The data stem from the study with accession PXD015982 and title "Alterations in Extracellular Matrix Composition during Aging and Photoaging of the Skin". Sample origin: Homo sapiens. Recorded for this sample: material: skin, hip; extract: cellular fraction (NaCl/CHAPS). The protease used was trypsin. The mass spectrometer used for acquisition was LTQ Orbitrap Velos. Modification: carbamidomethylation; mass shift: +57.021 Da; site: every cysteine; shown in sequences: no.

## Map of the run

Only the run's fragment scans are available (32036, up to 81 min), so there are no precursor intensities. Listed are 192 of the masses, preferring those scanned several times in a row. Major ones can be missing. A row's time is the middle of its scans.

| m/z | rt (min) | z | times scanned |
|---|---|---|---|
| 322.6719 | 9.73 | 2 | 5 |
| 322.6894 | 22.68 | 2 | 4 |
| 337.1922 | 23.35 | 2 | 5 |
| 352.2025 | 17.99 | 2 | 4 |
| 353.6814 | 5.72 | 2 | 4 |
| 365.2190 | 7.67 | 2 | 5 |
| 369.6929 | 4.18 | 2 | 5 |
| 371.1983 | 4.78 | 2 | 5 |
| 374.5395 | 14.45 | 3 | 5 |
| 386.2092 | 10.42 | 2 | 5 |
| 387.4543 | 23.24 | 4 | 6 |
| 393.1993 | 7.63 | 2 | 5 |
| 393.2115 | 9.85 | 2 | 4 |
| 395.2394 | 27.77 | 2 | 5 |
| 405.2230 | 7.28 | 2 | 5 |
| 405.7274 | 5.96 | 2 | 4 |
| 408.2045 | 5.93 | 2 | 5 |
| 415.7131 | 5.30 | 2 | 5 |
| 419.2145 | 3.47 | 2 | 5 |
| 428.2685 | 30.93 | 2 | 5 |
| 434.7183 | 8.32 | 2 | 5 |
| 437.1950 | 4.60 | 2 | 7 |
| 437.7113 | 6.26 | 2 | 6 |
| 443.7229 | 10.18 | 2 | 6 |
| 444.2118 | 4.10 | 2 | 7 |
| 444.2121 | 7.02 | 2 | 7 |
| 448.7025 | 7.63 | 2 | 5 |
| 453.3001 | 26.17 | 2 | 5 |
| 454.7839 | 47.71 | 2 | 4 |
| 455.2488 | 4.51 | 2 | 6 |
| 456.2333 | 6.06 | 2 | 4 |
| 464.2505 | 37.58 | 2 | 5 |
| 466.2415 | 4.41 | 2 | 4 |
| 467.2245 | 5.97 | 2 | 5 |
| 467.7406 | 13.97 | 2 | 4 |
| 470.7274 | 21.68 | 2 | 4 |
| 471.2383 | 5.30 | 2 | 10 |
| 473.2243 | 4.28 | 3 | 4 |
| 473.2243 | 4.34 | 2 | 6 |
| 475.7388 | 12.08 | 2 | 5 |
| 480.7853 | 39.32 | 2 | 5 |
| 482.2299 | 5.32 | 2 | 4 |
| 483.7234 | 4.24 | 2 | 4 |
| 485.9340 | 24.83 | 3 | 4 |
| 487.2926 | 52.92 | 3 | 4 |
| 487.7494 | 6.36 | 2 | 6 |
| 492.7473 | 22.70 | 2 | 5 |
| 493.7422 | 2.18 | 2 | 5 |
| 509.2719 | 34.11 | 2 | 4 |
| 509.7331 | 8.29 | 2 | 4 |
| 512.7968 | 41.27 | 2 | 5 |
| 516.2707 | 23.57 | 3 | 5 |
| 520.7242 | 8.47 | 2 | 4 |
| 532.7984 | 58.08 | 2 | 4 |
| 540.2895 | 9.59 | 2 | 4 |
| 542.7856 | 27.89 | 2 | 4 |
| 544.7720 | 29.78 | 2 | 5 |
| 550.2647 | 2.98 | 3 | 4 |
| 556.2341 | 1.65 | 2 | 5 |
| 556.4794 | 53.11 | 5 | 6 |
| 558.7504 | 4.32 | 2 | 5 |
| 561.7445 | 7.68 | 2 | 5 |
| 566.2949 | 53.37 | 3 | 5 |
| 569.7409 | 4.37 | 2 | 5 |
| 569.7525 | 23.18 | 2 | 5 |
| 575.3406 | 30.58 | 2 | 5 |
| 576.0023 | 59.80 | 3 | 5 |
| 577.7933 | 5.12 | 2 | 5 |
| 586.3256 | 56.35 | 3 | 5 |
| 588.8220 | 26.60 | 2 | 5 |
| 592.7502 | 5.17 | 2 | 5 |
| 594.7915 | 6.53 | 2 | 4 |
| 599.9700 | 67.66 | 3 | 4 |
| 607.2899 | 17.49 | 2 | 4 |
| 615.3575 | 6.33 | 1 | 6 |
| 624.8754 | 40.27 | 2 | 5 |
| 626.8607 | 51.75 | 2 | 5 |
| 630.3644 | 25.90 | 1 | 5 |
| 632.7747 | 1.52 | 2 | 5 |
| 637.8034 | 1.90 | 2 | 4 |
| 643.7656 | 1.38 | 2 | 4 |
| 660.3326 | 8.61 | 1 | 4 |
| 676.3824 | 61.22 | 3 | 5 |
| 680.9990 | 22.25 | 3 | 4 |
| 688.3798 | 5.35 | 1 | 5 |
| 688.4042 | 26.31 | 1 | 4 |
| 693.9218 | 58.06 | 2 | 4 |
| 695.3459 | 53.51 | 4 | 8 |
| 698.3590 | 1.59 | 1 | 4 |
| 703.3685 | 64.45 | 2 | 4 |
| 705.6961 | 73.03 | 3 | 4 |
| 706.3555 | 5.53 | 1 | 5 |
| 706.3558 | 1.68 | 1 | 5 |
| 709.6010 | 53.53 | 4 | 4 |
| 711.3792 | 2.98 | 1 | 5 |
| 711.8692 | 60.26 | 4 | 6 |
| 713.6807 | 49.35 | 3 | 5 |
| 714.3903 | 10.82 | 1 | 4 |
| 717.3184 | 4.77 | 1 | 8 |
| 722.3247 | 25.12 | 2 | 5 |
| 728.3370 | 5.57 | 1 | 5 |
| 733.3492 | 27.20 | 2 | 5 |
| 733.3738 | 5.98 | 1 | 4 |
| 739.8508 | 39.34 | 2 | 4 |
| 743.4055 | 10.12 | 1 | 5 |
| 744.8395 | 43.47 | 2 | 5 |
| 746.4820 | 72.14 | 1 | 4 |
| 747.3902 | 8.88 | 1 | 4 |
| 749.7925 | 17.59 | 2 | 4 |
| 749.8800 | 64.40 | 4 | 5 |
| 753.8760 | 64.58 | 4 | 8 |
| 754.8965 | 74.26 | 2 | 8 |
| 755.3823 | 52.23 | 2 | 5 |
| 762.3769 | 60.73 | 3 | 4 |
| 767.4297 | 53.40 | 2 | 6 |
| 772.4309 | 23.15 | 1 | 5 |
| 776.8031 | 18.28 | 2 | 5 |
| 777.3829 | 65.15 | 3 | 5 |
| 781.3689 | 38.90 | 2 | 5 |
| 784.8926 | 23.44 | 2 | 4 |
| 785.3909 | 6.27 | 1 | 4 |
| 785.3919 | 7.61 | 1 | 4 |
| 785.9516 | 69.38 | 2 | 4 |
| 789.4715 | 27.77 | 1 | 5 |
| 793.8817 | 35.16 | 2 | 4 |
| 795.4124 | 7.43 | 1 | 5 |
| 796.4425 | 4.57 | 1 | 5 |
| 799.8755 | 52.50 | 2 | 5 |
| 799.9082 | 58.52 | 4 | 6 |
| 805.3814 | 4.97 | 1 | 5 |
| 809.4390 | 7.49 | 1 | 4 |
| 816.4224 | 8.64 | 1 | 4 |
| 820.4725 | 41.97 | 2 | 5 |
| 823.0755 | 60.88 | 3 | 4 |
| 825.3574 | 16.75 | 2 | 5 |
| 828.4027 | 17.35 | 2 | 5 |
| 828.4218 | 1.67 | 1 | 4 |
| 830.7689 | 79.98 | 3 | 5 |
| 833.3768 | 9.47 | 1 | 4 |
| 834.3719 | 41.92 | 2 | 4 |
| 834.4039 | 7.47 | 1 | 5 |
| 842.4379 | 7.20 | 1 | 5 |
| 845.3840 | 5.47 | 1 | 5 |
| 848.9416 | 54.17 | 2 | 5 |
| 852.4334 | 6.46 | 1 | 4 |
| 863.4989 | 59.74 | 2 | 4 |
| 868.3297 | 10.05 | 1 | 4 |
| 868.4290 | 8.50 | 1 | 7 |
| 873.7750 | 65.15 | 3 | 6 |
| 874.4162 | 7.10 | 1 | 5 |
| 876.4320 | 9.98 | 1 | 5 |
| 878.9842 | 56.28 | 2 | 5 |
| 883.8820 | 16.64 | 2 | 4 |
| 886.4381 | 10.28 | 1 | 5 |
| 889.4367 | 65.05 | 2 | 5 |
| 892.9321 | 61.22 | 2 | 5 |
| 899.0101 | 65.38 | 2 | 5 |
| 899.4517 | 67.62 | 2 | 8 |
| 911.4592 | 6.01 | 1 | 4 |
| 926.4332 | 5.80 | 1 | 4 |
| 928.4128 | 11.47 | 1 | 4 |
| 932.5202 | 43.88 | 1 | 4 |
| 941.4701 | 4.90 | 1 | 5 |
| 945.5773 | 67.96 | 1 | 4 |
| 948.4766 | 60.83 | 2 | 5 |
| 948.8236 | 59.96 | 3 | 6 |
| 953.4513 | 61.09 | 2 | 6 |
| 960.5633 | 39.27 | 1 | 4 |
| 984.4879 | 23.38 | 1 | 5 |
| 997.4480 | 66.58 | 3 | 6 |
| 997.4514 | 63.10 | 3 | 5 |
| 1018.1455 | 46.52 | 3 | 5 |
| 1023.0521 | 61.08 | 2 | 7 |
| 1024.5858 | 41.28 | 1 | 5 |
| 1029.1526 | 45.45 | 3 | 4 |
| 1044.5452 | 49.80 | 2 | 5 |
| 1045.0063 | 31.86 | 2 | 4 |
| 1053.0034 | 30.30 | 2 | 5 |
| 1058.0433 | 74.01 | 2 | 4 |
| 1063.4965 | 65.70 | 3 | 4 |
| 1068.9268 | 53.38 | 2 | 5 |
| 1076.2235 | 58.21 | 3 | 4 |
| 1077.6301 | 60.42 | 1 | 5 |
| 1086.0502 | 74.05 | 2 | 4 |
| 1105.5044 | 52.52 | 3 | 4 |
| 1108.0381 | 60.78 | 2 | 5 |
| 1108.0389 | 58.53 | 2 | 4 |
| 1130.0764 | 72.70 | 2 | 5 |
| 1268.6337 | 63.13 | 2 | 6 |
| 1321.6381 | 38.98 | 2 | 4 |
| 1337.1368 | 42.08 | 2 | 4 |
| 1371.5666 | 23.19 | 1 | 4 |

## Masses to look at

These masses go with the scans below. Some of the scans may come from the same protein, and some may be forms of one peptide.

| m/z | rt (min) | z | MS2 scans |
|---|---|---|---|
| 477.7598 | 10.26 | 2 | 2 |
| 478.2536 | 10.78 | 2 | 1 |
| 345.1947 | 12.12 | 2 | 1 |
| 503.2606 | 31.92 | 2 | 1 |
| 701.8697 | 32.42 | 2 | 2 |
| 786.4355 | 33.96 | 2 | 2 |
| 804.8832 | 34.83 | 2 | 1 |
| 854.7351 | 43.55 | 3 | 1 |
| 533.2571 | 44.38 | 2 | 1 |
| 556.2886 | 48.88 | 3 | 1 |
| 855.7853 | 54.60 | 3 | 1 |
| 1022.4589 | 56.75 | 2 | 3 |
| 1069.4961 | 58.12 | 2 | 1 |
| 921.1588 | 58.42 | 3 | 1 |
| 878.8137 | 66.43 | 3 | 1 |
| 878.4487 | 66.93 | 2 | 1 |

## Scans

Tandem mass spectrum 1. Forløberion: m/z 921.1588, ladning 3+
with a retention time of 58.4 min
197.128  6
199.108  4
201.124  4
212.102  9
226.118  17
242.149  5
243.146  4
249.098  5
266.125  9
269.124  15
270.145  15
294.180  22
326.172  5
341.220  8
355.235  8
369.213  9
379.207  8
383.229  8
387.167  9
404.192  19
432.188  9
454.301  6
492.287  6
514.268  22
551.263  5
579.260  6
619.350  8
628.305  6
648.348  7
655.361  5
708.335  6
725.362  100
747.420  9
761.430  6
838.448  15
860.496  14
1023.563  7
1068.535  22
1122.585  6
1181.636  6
Candidates, best first:
- VPTAIHQLYLDSNKIETIPNGYFK: very high, 99%
Fragment matches: y6 at 725.362, y9 at 1068.535, y2 at 294.180, y4 at 514.268, y7 at 838.448, int(PTA) at 270.145, int(PNG) at 269.124, b8 at 860.496, b4 at 369.213, int(PN) at 212.102, b7 at 747.420, int(HQ) at 266.125, int(PNGY) at 432.188, a4 at 341.220, int(IHQ) at 379.207, b6 at 619.350, int(PTAI) at 383.229, int(PTAIHQ) at 648.348, b9 at 1023.563, y5 at 628.305, int(PNGYF) at 579.260, b2 at 197.128, y10 at 1181.636, y6-NH3 at 708.335, y11++ at 655.361, int(QL) at 242.149, int(PT) at 199.108, int(NK) at 243.146

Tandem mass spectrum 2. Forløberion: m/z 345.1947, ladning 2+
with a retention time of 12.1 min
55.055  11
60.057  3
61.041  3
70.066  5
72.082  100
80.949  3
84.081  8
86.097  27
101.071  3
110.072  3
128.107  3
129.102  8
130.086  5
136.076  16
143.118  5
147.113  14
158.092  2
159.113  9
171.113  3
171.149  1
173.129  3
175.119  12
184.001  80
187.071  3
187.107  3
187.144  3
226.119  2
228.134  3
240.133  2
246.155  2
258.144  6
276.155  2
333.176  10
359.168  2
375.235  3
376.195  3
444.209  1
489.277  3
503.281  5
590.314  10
Candidates, best first:
- VSGLGEK: very high, 99%
Fragment matches: immonium V at 72.082, immonium L/I at 86.097, y1 at 147.113, y6 at 590.314, y3 at 333.176, a2 at 159.113, y1-H2O at 129.102, immonium K-NH3 at 84.081, y2-H2O at 258.144, y1-NH3 at 130.086, y5 at 503.281, int(GL-CO) at 143.118, b2 at 187.107, int(GL) at 171.113, int(GE) at 187.071, int(GLG) at 228.134, y2 at 276.155, b3-H2O at 226.119

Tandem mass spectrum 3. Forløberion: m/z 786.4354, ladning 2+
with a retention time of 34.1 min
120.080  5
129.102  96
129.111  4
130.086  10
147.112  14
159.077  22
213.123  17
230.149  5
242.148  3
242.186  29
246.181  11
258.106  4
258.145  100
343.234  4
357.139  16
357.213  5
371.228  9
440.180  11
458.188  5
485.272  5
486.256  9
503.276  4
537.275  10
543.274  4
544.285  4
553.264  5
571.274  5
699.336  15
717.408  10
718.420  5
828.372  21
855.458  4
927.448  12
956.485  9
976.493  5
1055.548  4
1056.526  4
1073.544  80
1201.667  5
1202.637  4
Candidates, best first:
- TGVLKPGSDTLQEVK: very high, 99%
Fragment matches: b3 at 258.145, y1-H2O at 129.102, y10 at 1073.544, int(LK) at 242.186, b2 at 159.077, int(PGSD) at 357.139, y1 at 147.112, y2 at 246.181, y10++ at 537.275, y1-NH3 at 130.086, y6 at 717.408, y4-NH3 at 486.256, b4 at 371.228, y3-H2O at 357.213, y9 at 976.493, y4-H2O at 485.272, int(PGSDT) at 458.188, a3 at 230.149, int(PGSDTL) at 571.274, y10-NH3 at 1056.526, int(QE) at 258.106, b9 at 855.458, y4 at 503.276, y10-H2O at 1055.548, a4 at 343.234, int(LQ) at 242.148

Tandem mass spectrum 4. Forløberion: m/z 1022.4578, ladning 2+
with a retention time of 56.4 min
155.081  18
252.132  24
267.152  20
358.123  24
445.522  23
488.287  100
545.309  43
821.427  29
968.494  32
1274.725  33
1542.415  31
Candidates, best first:
- LATGSDDNCAAFFEGPPFK: low, 60%
Fragment matches: y4 at 488.287, y5 at 545.309, y8 at 968.494, y7 at 821.427, int(GPP) at 252.132, int(GP) at 155.081

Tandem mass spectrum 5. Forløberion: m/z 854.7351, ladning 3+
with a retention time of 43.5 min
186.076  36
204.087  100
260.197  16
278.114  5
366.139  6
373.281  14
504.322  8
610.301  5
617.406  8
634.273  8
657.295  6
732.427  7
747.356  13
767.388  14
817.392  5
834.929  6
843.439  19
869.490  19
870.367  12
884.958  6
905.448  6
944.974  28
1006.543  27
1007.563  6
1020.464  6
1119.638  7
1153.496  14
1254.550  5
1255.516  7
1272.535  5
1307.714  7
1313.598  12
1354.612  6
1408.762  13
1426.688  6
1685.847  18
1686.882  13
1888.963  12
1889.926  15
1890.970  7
Candidates, best first:
- YNTSTLHHDIMLLK, glycosylated (about 876 Da of glycan, composition uncertain): high, 90%
Fragment matches: oxonium HexNAc at 204.087, oxonium HexNAc-H2O at 186.076, Y1++ at 944.974, y8 at 1006.543, Y0++ at 843.439, y7 at 869.490, y2 at 260.197, y3 at 373.281, y12 at 1408.762, Y1 at 1888.963, b11 at 1313.598, y5 at 617.406, y4 at 504.322, y11 at 1307.714, y6 at 732.427, y9 at 1119.638, b12 at 1426.688, oxonium HexHexNAc at 366.139, b11++ at 657.295, b7 at 817.392, b2 at 278.114

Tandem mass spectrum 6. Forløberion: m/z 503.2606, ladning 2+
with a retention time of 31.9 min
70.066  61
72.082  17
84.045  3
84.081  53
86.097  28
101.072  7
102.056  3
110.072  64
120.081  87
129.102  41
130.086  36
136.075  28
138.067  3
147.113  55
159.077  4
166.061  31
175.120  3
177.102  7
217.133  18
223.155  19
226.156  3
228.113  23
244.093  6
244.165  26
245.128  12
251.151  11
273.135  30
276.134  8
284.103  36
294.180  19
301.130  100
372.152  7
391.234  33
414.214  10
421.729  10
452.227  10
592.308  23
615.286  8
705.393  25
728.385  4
Candidates, best first:
- YHIGGSPFK: very high, 99%
Fragment matches: b2 at 301.130, immonium F at 120.081, immonium H at 110.072, immonium P at 70.066, y1 at 147.113, immonium K-NH3 at 84.081, y1-H2O at 129.102, y1-NH3 at 130.086, y3 at 391.234, a2 at 273.135, immonium Y at 136.075, immonium L/I at 86.097, y7 at 705.393, y6 at 592.308, y2 at 294.180, int(HI-CO) at 223.155, int(PF-CO) at 217.133, int(PF) at 245.128, int(HI) at 251.151, b3 at 414.214, y8++ at 421.729, b6 at 615.286

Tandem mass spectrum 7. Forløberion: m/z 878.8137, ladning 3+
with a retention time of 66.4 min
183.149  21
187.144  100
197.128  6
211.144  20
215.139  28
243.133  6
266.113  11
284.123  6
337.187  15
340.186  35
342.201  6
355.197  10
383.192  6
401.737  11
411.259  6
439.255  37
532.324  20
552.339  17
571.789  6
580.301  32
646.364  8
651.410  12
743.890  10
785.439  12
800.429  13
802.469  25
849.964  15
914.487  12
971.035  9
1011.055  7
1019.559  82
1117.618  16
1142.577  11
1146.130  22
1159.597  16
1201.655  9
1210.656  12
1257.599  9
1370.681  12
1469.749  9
Candidates, best first:
- TLEGPVPLEVIVIDQNDNRPIFR: very high, 99%
Fragment matches: a2 at 187.144, y17++ at 1019.559, int(VPLE) at 439.255, int(PLE) at 340.186, y9++ at 580.301, b2 at 215.139, y6 at 802.469, y20++ at 1146.130, int(PL-CO) at 183.149, y4 at 532.324, int(PL) at 211.144, int(PLEVI) at 552.339, y19++ at 1117.618, y9 at 1159.597, y14++ at 849.964, y13++ at 800.429, y15++ at 914.487, y11-NH3 at 1370.681, int(PLEVIV) at 651.410, y21++ at 1210.656, y6-NH3 at 785.439, y9-NH3 at 1142.577, int(EGP-H2O) at 266.113, y6++ at 401.737, y12++ at 743.890, y10-NH3 at 1257.599, y21-H2O++ at 1201.655, y12-NH3 at 1469.749, y16++ at 971.035, y17-NH3++ at 1011.055, int(LEV) at 342.201, int(LE) at 243.133, b4-H2O at 383.192, y9-NH3++ at 571.789, int(EGP) at 284.123, b2-H2O at 197.128

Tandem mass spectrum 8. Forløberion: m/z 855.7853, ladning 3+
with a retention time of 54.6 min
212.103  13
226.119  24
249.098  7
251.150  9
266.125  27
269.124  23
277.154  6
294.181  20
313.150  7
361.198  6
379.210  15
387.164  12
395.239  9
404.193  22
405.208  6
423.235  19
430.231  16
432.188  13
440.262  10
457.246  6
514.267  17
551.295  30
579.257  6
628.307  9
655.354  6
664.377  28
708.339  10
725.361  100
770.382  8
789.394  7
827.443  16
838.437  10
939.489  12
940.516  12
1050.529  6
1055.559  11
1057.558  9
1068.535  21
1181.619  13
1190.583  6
Compared with scan 1, the neutral mass is about 196.12 Da lighter. Recurring here: scan 1's y2, y4, y5, y6, y7, y9, y10 and y11++. Moved by the same mass: that scan's b6 to 423.235 (b4 here), b7 to 551.295 (b5 here), b8 to 664.377 (b6 here), b9 to 827.443 (b7 here).
Candidates, best first:
- TAIHQLYLDSNKIETIPNGYFK: very high, 99%
Fragment matches: y6 at 725.361, b5 at 551.295, b6 at 664.377, int(HQ) at 266.125, int(PNG) at 269.124, y9 at 1068.535, y2 at 294.181, b4 at 423.235, y4 at 514.267, b7 at 827.443, int(IHQ) at 379.210, int(PNGY) at 432.188, int(PN) at 212.103, y10 at 1181.619, y8 at 939.489, b8 at 940.516, b9 at 1055.559, y6-NH3 at 708.339, y7 at 838.437, int(IH) at 251.150, a4 at 395.239, y5 at 628.307, y3 at 457.246, int(PNGYF) at 579.257, y11++ at 655.354, y9-H2O at 1050.529, y2-NH3 at 277.154

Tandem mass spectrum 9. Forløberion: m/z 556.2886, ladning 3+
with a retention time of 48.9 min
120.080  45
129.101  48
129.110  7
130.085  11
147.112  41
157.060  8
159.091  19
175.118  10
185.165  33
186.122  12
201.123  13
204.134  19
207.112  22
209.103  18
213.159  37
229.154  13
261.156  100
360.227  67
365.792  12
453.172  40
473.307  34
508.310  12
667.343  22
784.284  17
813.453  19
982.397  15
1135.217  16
Candidates, best first:
- TPHAEDMAELVIVGGK: high, 90%
Fragment matches: y3 at 261.156, y4 at 360.227, y1-H2O at 129.101, y1 at 147.112, int(HAED) at 453.172, int(LV) at 213.159, y5 at 473.307, int(LV-CO) at 185.165, y2 at 204.134, int(HA) at 209.103, b9 at 982.397, y2-H2O at 186.122, y1-NH3 at 130.085

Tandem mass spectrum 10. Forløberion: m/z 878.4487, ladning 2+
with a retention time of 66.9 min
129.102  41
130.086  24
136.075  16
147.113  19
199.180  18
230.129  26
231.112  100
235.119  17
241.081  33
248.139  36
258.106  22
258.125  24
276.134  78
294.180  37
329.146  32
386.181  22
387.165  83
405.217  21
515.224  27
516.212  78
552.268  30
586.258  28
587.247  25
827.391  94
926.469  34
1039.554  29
Candidates, best first:
- QFQEAIIVFQEEFK: very high, 99%
Fragment matches: y6 at 827.391, b3-NH3 at 387.165, b2 at 276.134, b4-NH3 at 516.212, y1-H2O at 129.102, y2 at 294.180, a2 at 248.139, y7 at 926.469, int(QEA) at 329.146, y4 at 552.268, y8 at 1039.554, b5-H2O at 586.258, b4-H2O at 515.224, b5-NH3 at 587.247, b2-H2O at 258.125, y1-NH3 at 130.086, b3-H2O at 386.181, int(QE) at 258.106, y3-H2O at 405.217, y1 at 147.113

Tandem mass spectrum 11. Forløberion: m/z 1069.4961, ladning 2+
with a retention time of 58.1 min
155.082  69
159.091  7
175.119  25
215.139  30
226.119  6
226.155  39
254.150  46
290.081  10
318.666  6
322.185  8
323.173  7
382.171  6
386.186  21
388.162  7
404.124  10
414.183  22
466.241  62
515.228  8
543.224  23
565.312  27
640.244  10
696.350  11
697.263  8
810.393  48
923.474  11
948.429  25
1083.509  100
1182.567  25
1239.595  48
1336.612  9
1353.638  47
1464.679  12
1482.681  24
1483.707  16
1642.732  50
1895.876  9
Candidates, best first:
- EIPGVCENGVCINMVGSFR: very high, 99%
Fragment matches: y9 at 1083.509, int(PG) at 155.082, y4 at 466.241, y14 at 1642.732, y11 at 1239.595, y7 at 810.393, y12 at 1353.638, int(PGV) at 254.150, a2 at 215.139, y5 at 565.312, y1 at 175.119, y10 at 1182.567, y17++ at 948.429, y13 at 1482.681, int(PGVCE) at 543.224, int(PGVC) at 414.183, y13-H2O at 1464.679, y6 at 696.350, y8 at 923.474, int(CEN) at 404.124, int(CE) at 290.081, y17 at 1895.876, y12-NH3 at 1336.612, y2 at 322.185, int(CIN) at 388.162

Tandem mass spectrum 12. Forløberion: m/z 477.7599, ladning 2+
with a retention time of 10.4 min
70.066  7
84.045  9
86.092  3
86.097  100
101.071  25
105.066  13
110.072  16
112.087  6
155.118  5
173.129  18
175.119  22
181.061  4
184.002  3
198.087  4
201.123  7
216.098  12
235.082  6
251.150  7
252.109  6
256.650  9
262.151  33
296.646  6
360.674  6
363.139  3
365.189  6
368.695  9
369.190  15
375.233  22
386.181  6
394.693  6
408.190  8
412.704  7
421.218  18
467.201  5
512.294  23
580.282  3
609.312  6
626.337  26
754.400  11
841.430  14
Candidates, best first:
- LSQNHISR: very high, 99%
Fragment matches: immonium L/I at 86.097, y2 at 262.151, y5 at 626.337, immonium Q at 101.071, y4 at 512.294, y1 at 175.119, y3 at 375.233, y7++ at 421.218, a2 at 173.129, immonium H at 110.072, y6-NH3++ at 369.190, y7 at 841.430, int(SQ) at 216.098, y6 at 754.400, y4++ at 256.650, immonium Q-NH3 at 84.045, y6-H2O++ at 368.695, b2 at 201.123, y7-NH3++ at 412.704, int(HI) at 251.150, y5-NH3 at 609.312, int(NH) at 252.109, immonium R-NH3 at 112.087, int(SQNH) at 467.201, int(SQ-H2O) at 198.087, b5 at 580.282

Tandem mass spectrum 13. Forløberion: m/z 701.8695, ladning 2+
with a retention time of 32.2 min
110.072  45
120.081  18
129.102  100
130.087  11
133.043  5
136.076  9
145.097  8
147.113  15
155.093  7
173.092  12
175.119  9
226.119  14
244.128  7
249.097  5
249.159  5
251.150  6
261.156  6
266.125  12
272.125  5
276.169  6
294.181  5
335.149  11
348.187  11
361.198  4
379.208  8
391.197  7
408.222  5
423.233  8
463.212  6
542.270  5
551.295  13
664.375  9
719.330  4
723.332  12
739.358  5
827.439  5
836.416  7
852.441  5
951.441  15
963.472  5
Compared with scan 8, the neutral mass is about 1162.61 Da lighter. Shared peaks include scan 8's b4, b5, b6 and b7.
Candidates, best first:
- TAIHQLYLDSNK: very high, 99%
Fragment matches: y1-H2O at 129.102, immonium H at 110.072, y1 at 147.113, b5 at 551.295, b2 at 173.092, y3 at 348.187, y1-NH3 at 130.087, b6 at 664.375, immonium Y at 136.076, int(IHQ) at 379.208, b4 at 423.233, a2 at 145.097, y2-NH3 at 244.128, y4 at 463.212, y2 at 261.156, y8-NH3 at 963.472, y6 at 739.358, b7 at 827.439, y7 at 852.441, int(HQLY) at 542.270

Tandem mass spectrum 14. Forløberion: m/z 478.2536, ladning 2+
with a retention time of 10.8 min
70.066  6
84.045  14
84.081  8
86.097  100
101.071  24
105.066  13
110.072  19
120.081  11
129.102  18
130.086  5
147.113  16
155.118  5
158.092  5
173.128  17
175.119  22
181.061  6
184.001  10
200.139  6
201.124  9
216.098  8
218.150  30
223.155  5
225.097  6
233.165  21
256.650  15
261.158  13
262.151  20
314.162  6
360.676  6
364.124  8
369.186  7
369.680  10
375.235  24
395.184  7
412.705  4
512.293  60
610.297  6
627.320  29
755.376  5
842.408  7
Relative to scan 12, the neutral mass is about 0.99 Da heavier. Shared peaks include that scan's b2, y1, y2, y3, y4 and y4++. Shifted by that mass: scan 12's y5 to 627.320, y6 to 755.376, y7 to 842.408.
Candidates, best first:
- LSQN[+0.9840]HISR: very high, 99%
Fragment matches: immonium L/I at 86.097, y4 at 512.293, y5 at 627.320, y3 at 375.235, immonium Q at 101.071, y1 at 175.119, y2 at 262.151, immonium H at 110.072, a2 at 173.128, y4++ at 256.650, immonium Q-NH3 at 84.045, y6-NH3++ at 369.680, b2 at 201.124, int(SQ) at 216.098, y7 at 842.408, y6-H2O++ at 369.186, y5++ at 314.162, y5-NH3 at 610.297, y6 at 755.376, y1-NH3 at 158.092, y7-H2O++ at 412.705

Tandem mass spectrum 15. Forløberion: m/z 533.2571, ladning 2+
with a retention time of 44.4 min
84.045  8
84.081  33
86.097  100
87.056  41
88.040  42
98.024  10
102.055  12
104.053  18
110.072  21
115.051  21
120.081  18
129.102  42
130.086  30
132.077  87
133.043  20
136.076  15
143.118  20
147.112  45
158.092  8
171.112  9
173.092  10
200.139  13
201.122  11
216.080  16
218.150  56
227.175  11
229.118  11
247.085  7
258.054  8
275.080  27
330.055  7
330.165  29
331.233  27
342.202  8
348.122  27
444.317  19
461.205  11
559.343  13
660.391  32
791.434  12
Candidates, best first:
- NCMTDLLAK: very high, 99%
Fragment matches: immonium L/I at 86.097, y2 at 218.150, y1 at 147.112, immonium D at 88.040, y1-H2O at 129.102, a1 at 87.056, immonium K-NH3 at 84.081, y6 at 660.391, y1-NH3 at 130.086, int(TDL) at 330.165, int(MTD) at 348.122, b2 at 275.080, y3 at 331.233, immonium C(cam) at 133.043, y4 at 444.317, immonium M at 104.053, y5 at 559.343, y2-H2O at 200.139, y7 at 791.434, int(DL) at 229.118, int(LL) at 227.175, y2-NH3 at 201.122, int(MTDL) at 461.205, b2-NH3 at 258.054, int(DLL) at 342.202, a2 at 247.085

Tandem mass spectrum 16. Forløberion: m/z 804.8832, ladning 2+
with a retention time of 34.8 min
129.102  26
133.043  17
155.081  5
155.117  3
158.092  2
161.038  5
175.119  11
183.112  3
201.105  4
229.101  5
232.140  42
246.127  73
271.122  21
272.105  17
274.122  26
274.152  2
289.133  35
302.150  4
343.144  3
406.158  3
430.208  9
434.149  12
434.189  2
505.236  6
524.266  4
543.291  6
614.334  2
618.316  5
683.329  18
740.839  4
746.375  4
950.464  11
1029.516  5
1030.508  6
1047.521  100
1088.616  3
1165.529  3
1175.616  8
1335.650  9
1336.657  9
Candidates, best first:
- CICKPGFQLASDGR: very high, 99%
Fragment matches: y10 at 1047.521, a2 at 246.127, y2 at 232.140, int(CK) at 289.133, b2 at 274.122, a1 at 133.043, b3 at 434.149, y9 at 950.464, y1 at 175.119, int(PGFQ) at 430.208, y12 isotope at 1336.657, y12 at 1335.650, y11 at 1175.616, y10-NH3 at 1030.508, int(PGFQL) at 543.291, y5 at 505.236, y6 at 618.316, y10-H2O at 1029.516, int(PG) at 155.081, y10++ at 524.266, y7 at 746.375, int(PGF) at 302.150, a3 at 406.158, y1-NH3 at 158.092

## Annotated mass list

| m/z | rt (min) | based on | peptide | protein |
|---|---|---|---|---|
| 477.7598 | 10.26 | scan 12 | LSQNHISR | PRELP |
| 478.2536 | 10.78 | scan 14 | LSQN[+0.9840]HISR | PRELP |
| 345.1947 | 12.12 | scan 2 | VSGLGEK | FLNA |
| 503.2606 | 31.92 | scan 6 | YHIGGSPFK | FLNA |
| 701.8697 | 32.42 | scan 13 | TAIHQLYLDSNK | PRELP |
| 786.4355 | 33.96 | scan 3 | TGVLKPGSDTLQEVK | CMA1 |
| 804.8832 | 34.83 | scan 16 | CICKPGFQLASDGR | FBN1 |
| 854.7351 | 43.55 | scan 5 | YNTSTLHHDIMLLK, glycosylated (about 876 Da of glycan, composition uncertain) | CMA1 |
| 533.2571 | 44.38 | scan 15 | NCMTDLLAK | REEP5 |
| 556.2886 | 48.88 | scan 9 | TPHAEDMAELVIVGGK | CDH13 |
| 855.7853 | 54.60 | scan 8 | TAIHQLYLDSNKIETIPNGYFK | PRELP |
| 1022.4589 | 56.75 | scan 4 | LATGSDDNCAAFFEGPPFK (uncertain) | WDR1, if the peptide is right |
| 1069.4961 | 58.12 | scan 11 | EIPGVCENGVCINMVGSFR | FBN1 |
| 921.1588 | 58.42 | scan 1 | VPTAIHQLYLDSNKIETIPNGYFK | PRELP |
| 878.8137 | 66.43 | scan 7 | TLEGPVPLEVIVIDQNDNRPIFR | CDH13 |
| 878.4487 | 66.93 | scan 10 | QFQEAIIVFQEEFK | TSPAN8 |

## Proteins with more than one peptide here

- Scans 1, 8, 12, 13 and 14: 4 peptides of Prolargin (PRELP, P51888). These scans cover residues 178-185 and 240-263 of its 382 residues.
- Scans 2 and 6: 2 peptides of Filamin-A (FLNA, P21333). These scans cover residues 976-982 and 2505-2513 of its 2647 residues.
- Scans 3 and 5: 2 peptides of Chymase (CMA1, P23946). These scans cover residues 102-115 and 152-166 of its 247 residues.
- Scans 7 and 9: 2 peptides of Cadherin-13 (CDH13, P55290). These scans cover residues 100-115 and 224-246 of its 713 residues.
- Scans 11 and 16: 2 peptides of Fibrillin-1 (FBN1, P35555). These scans cover residues 596-609 and 1772-1790 of its 2871 residues.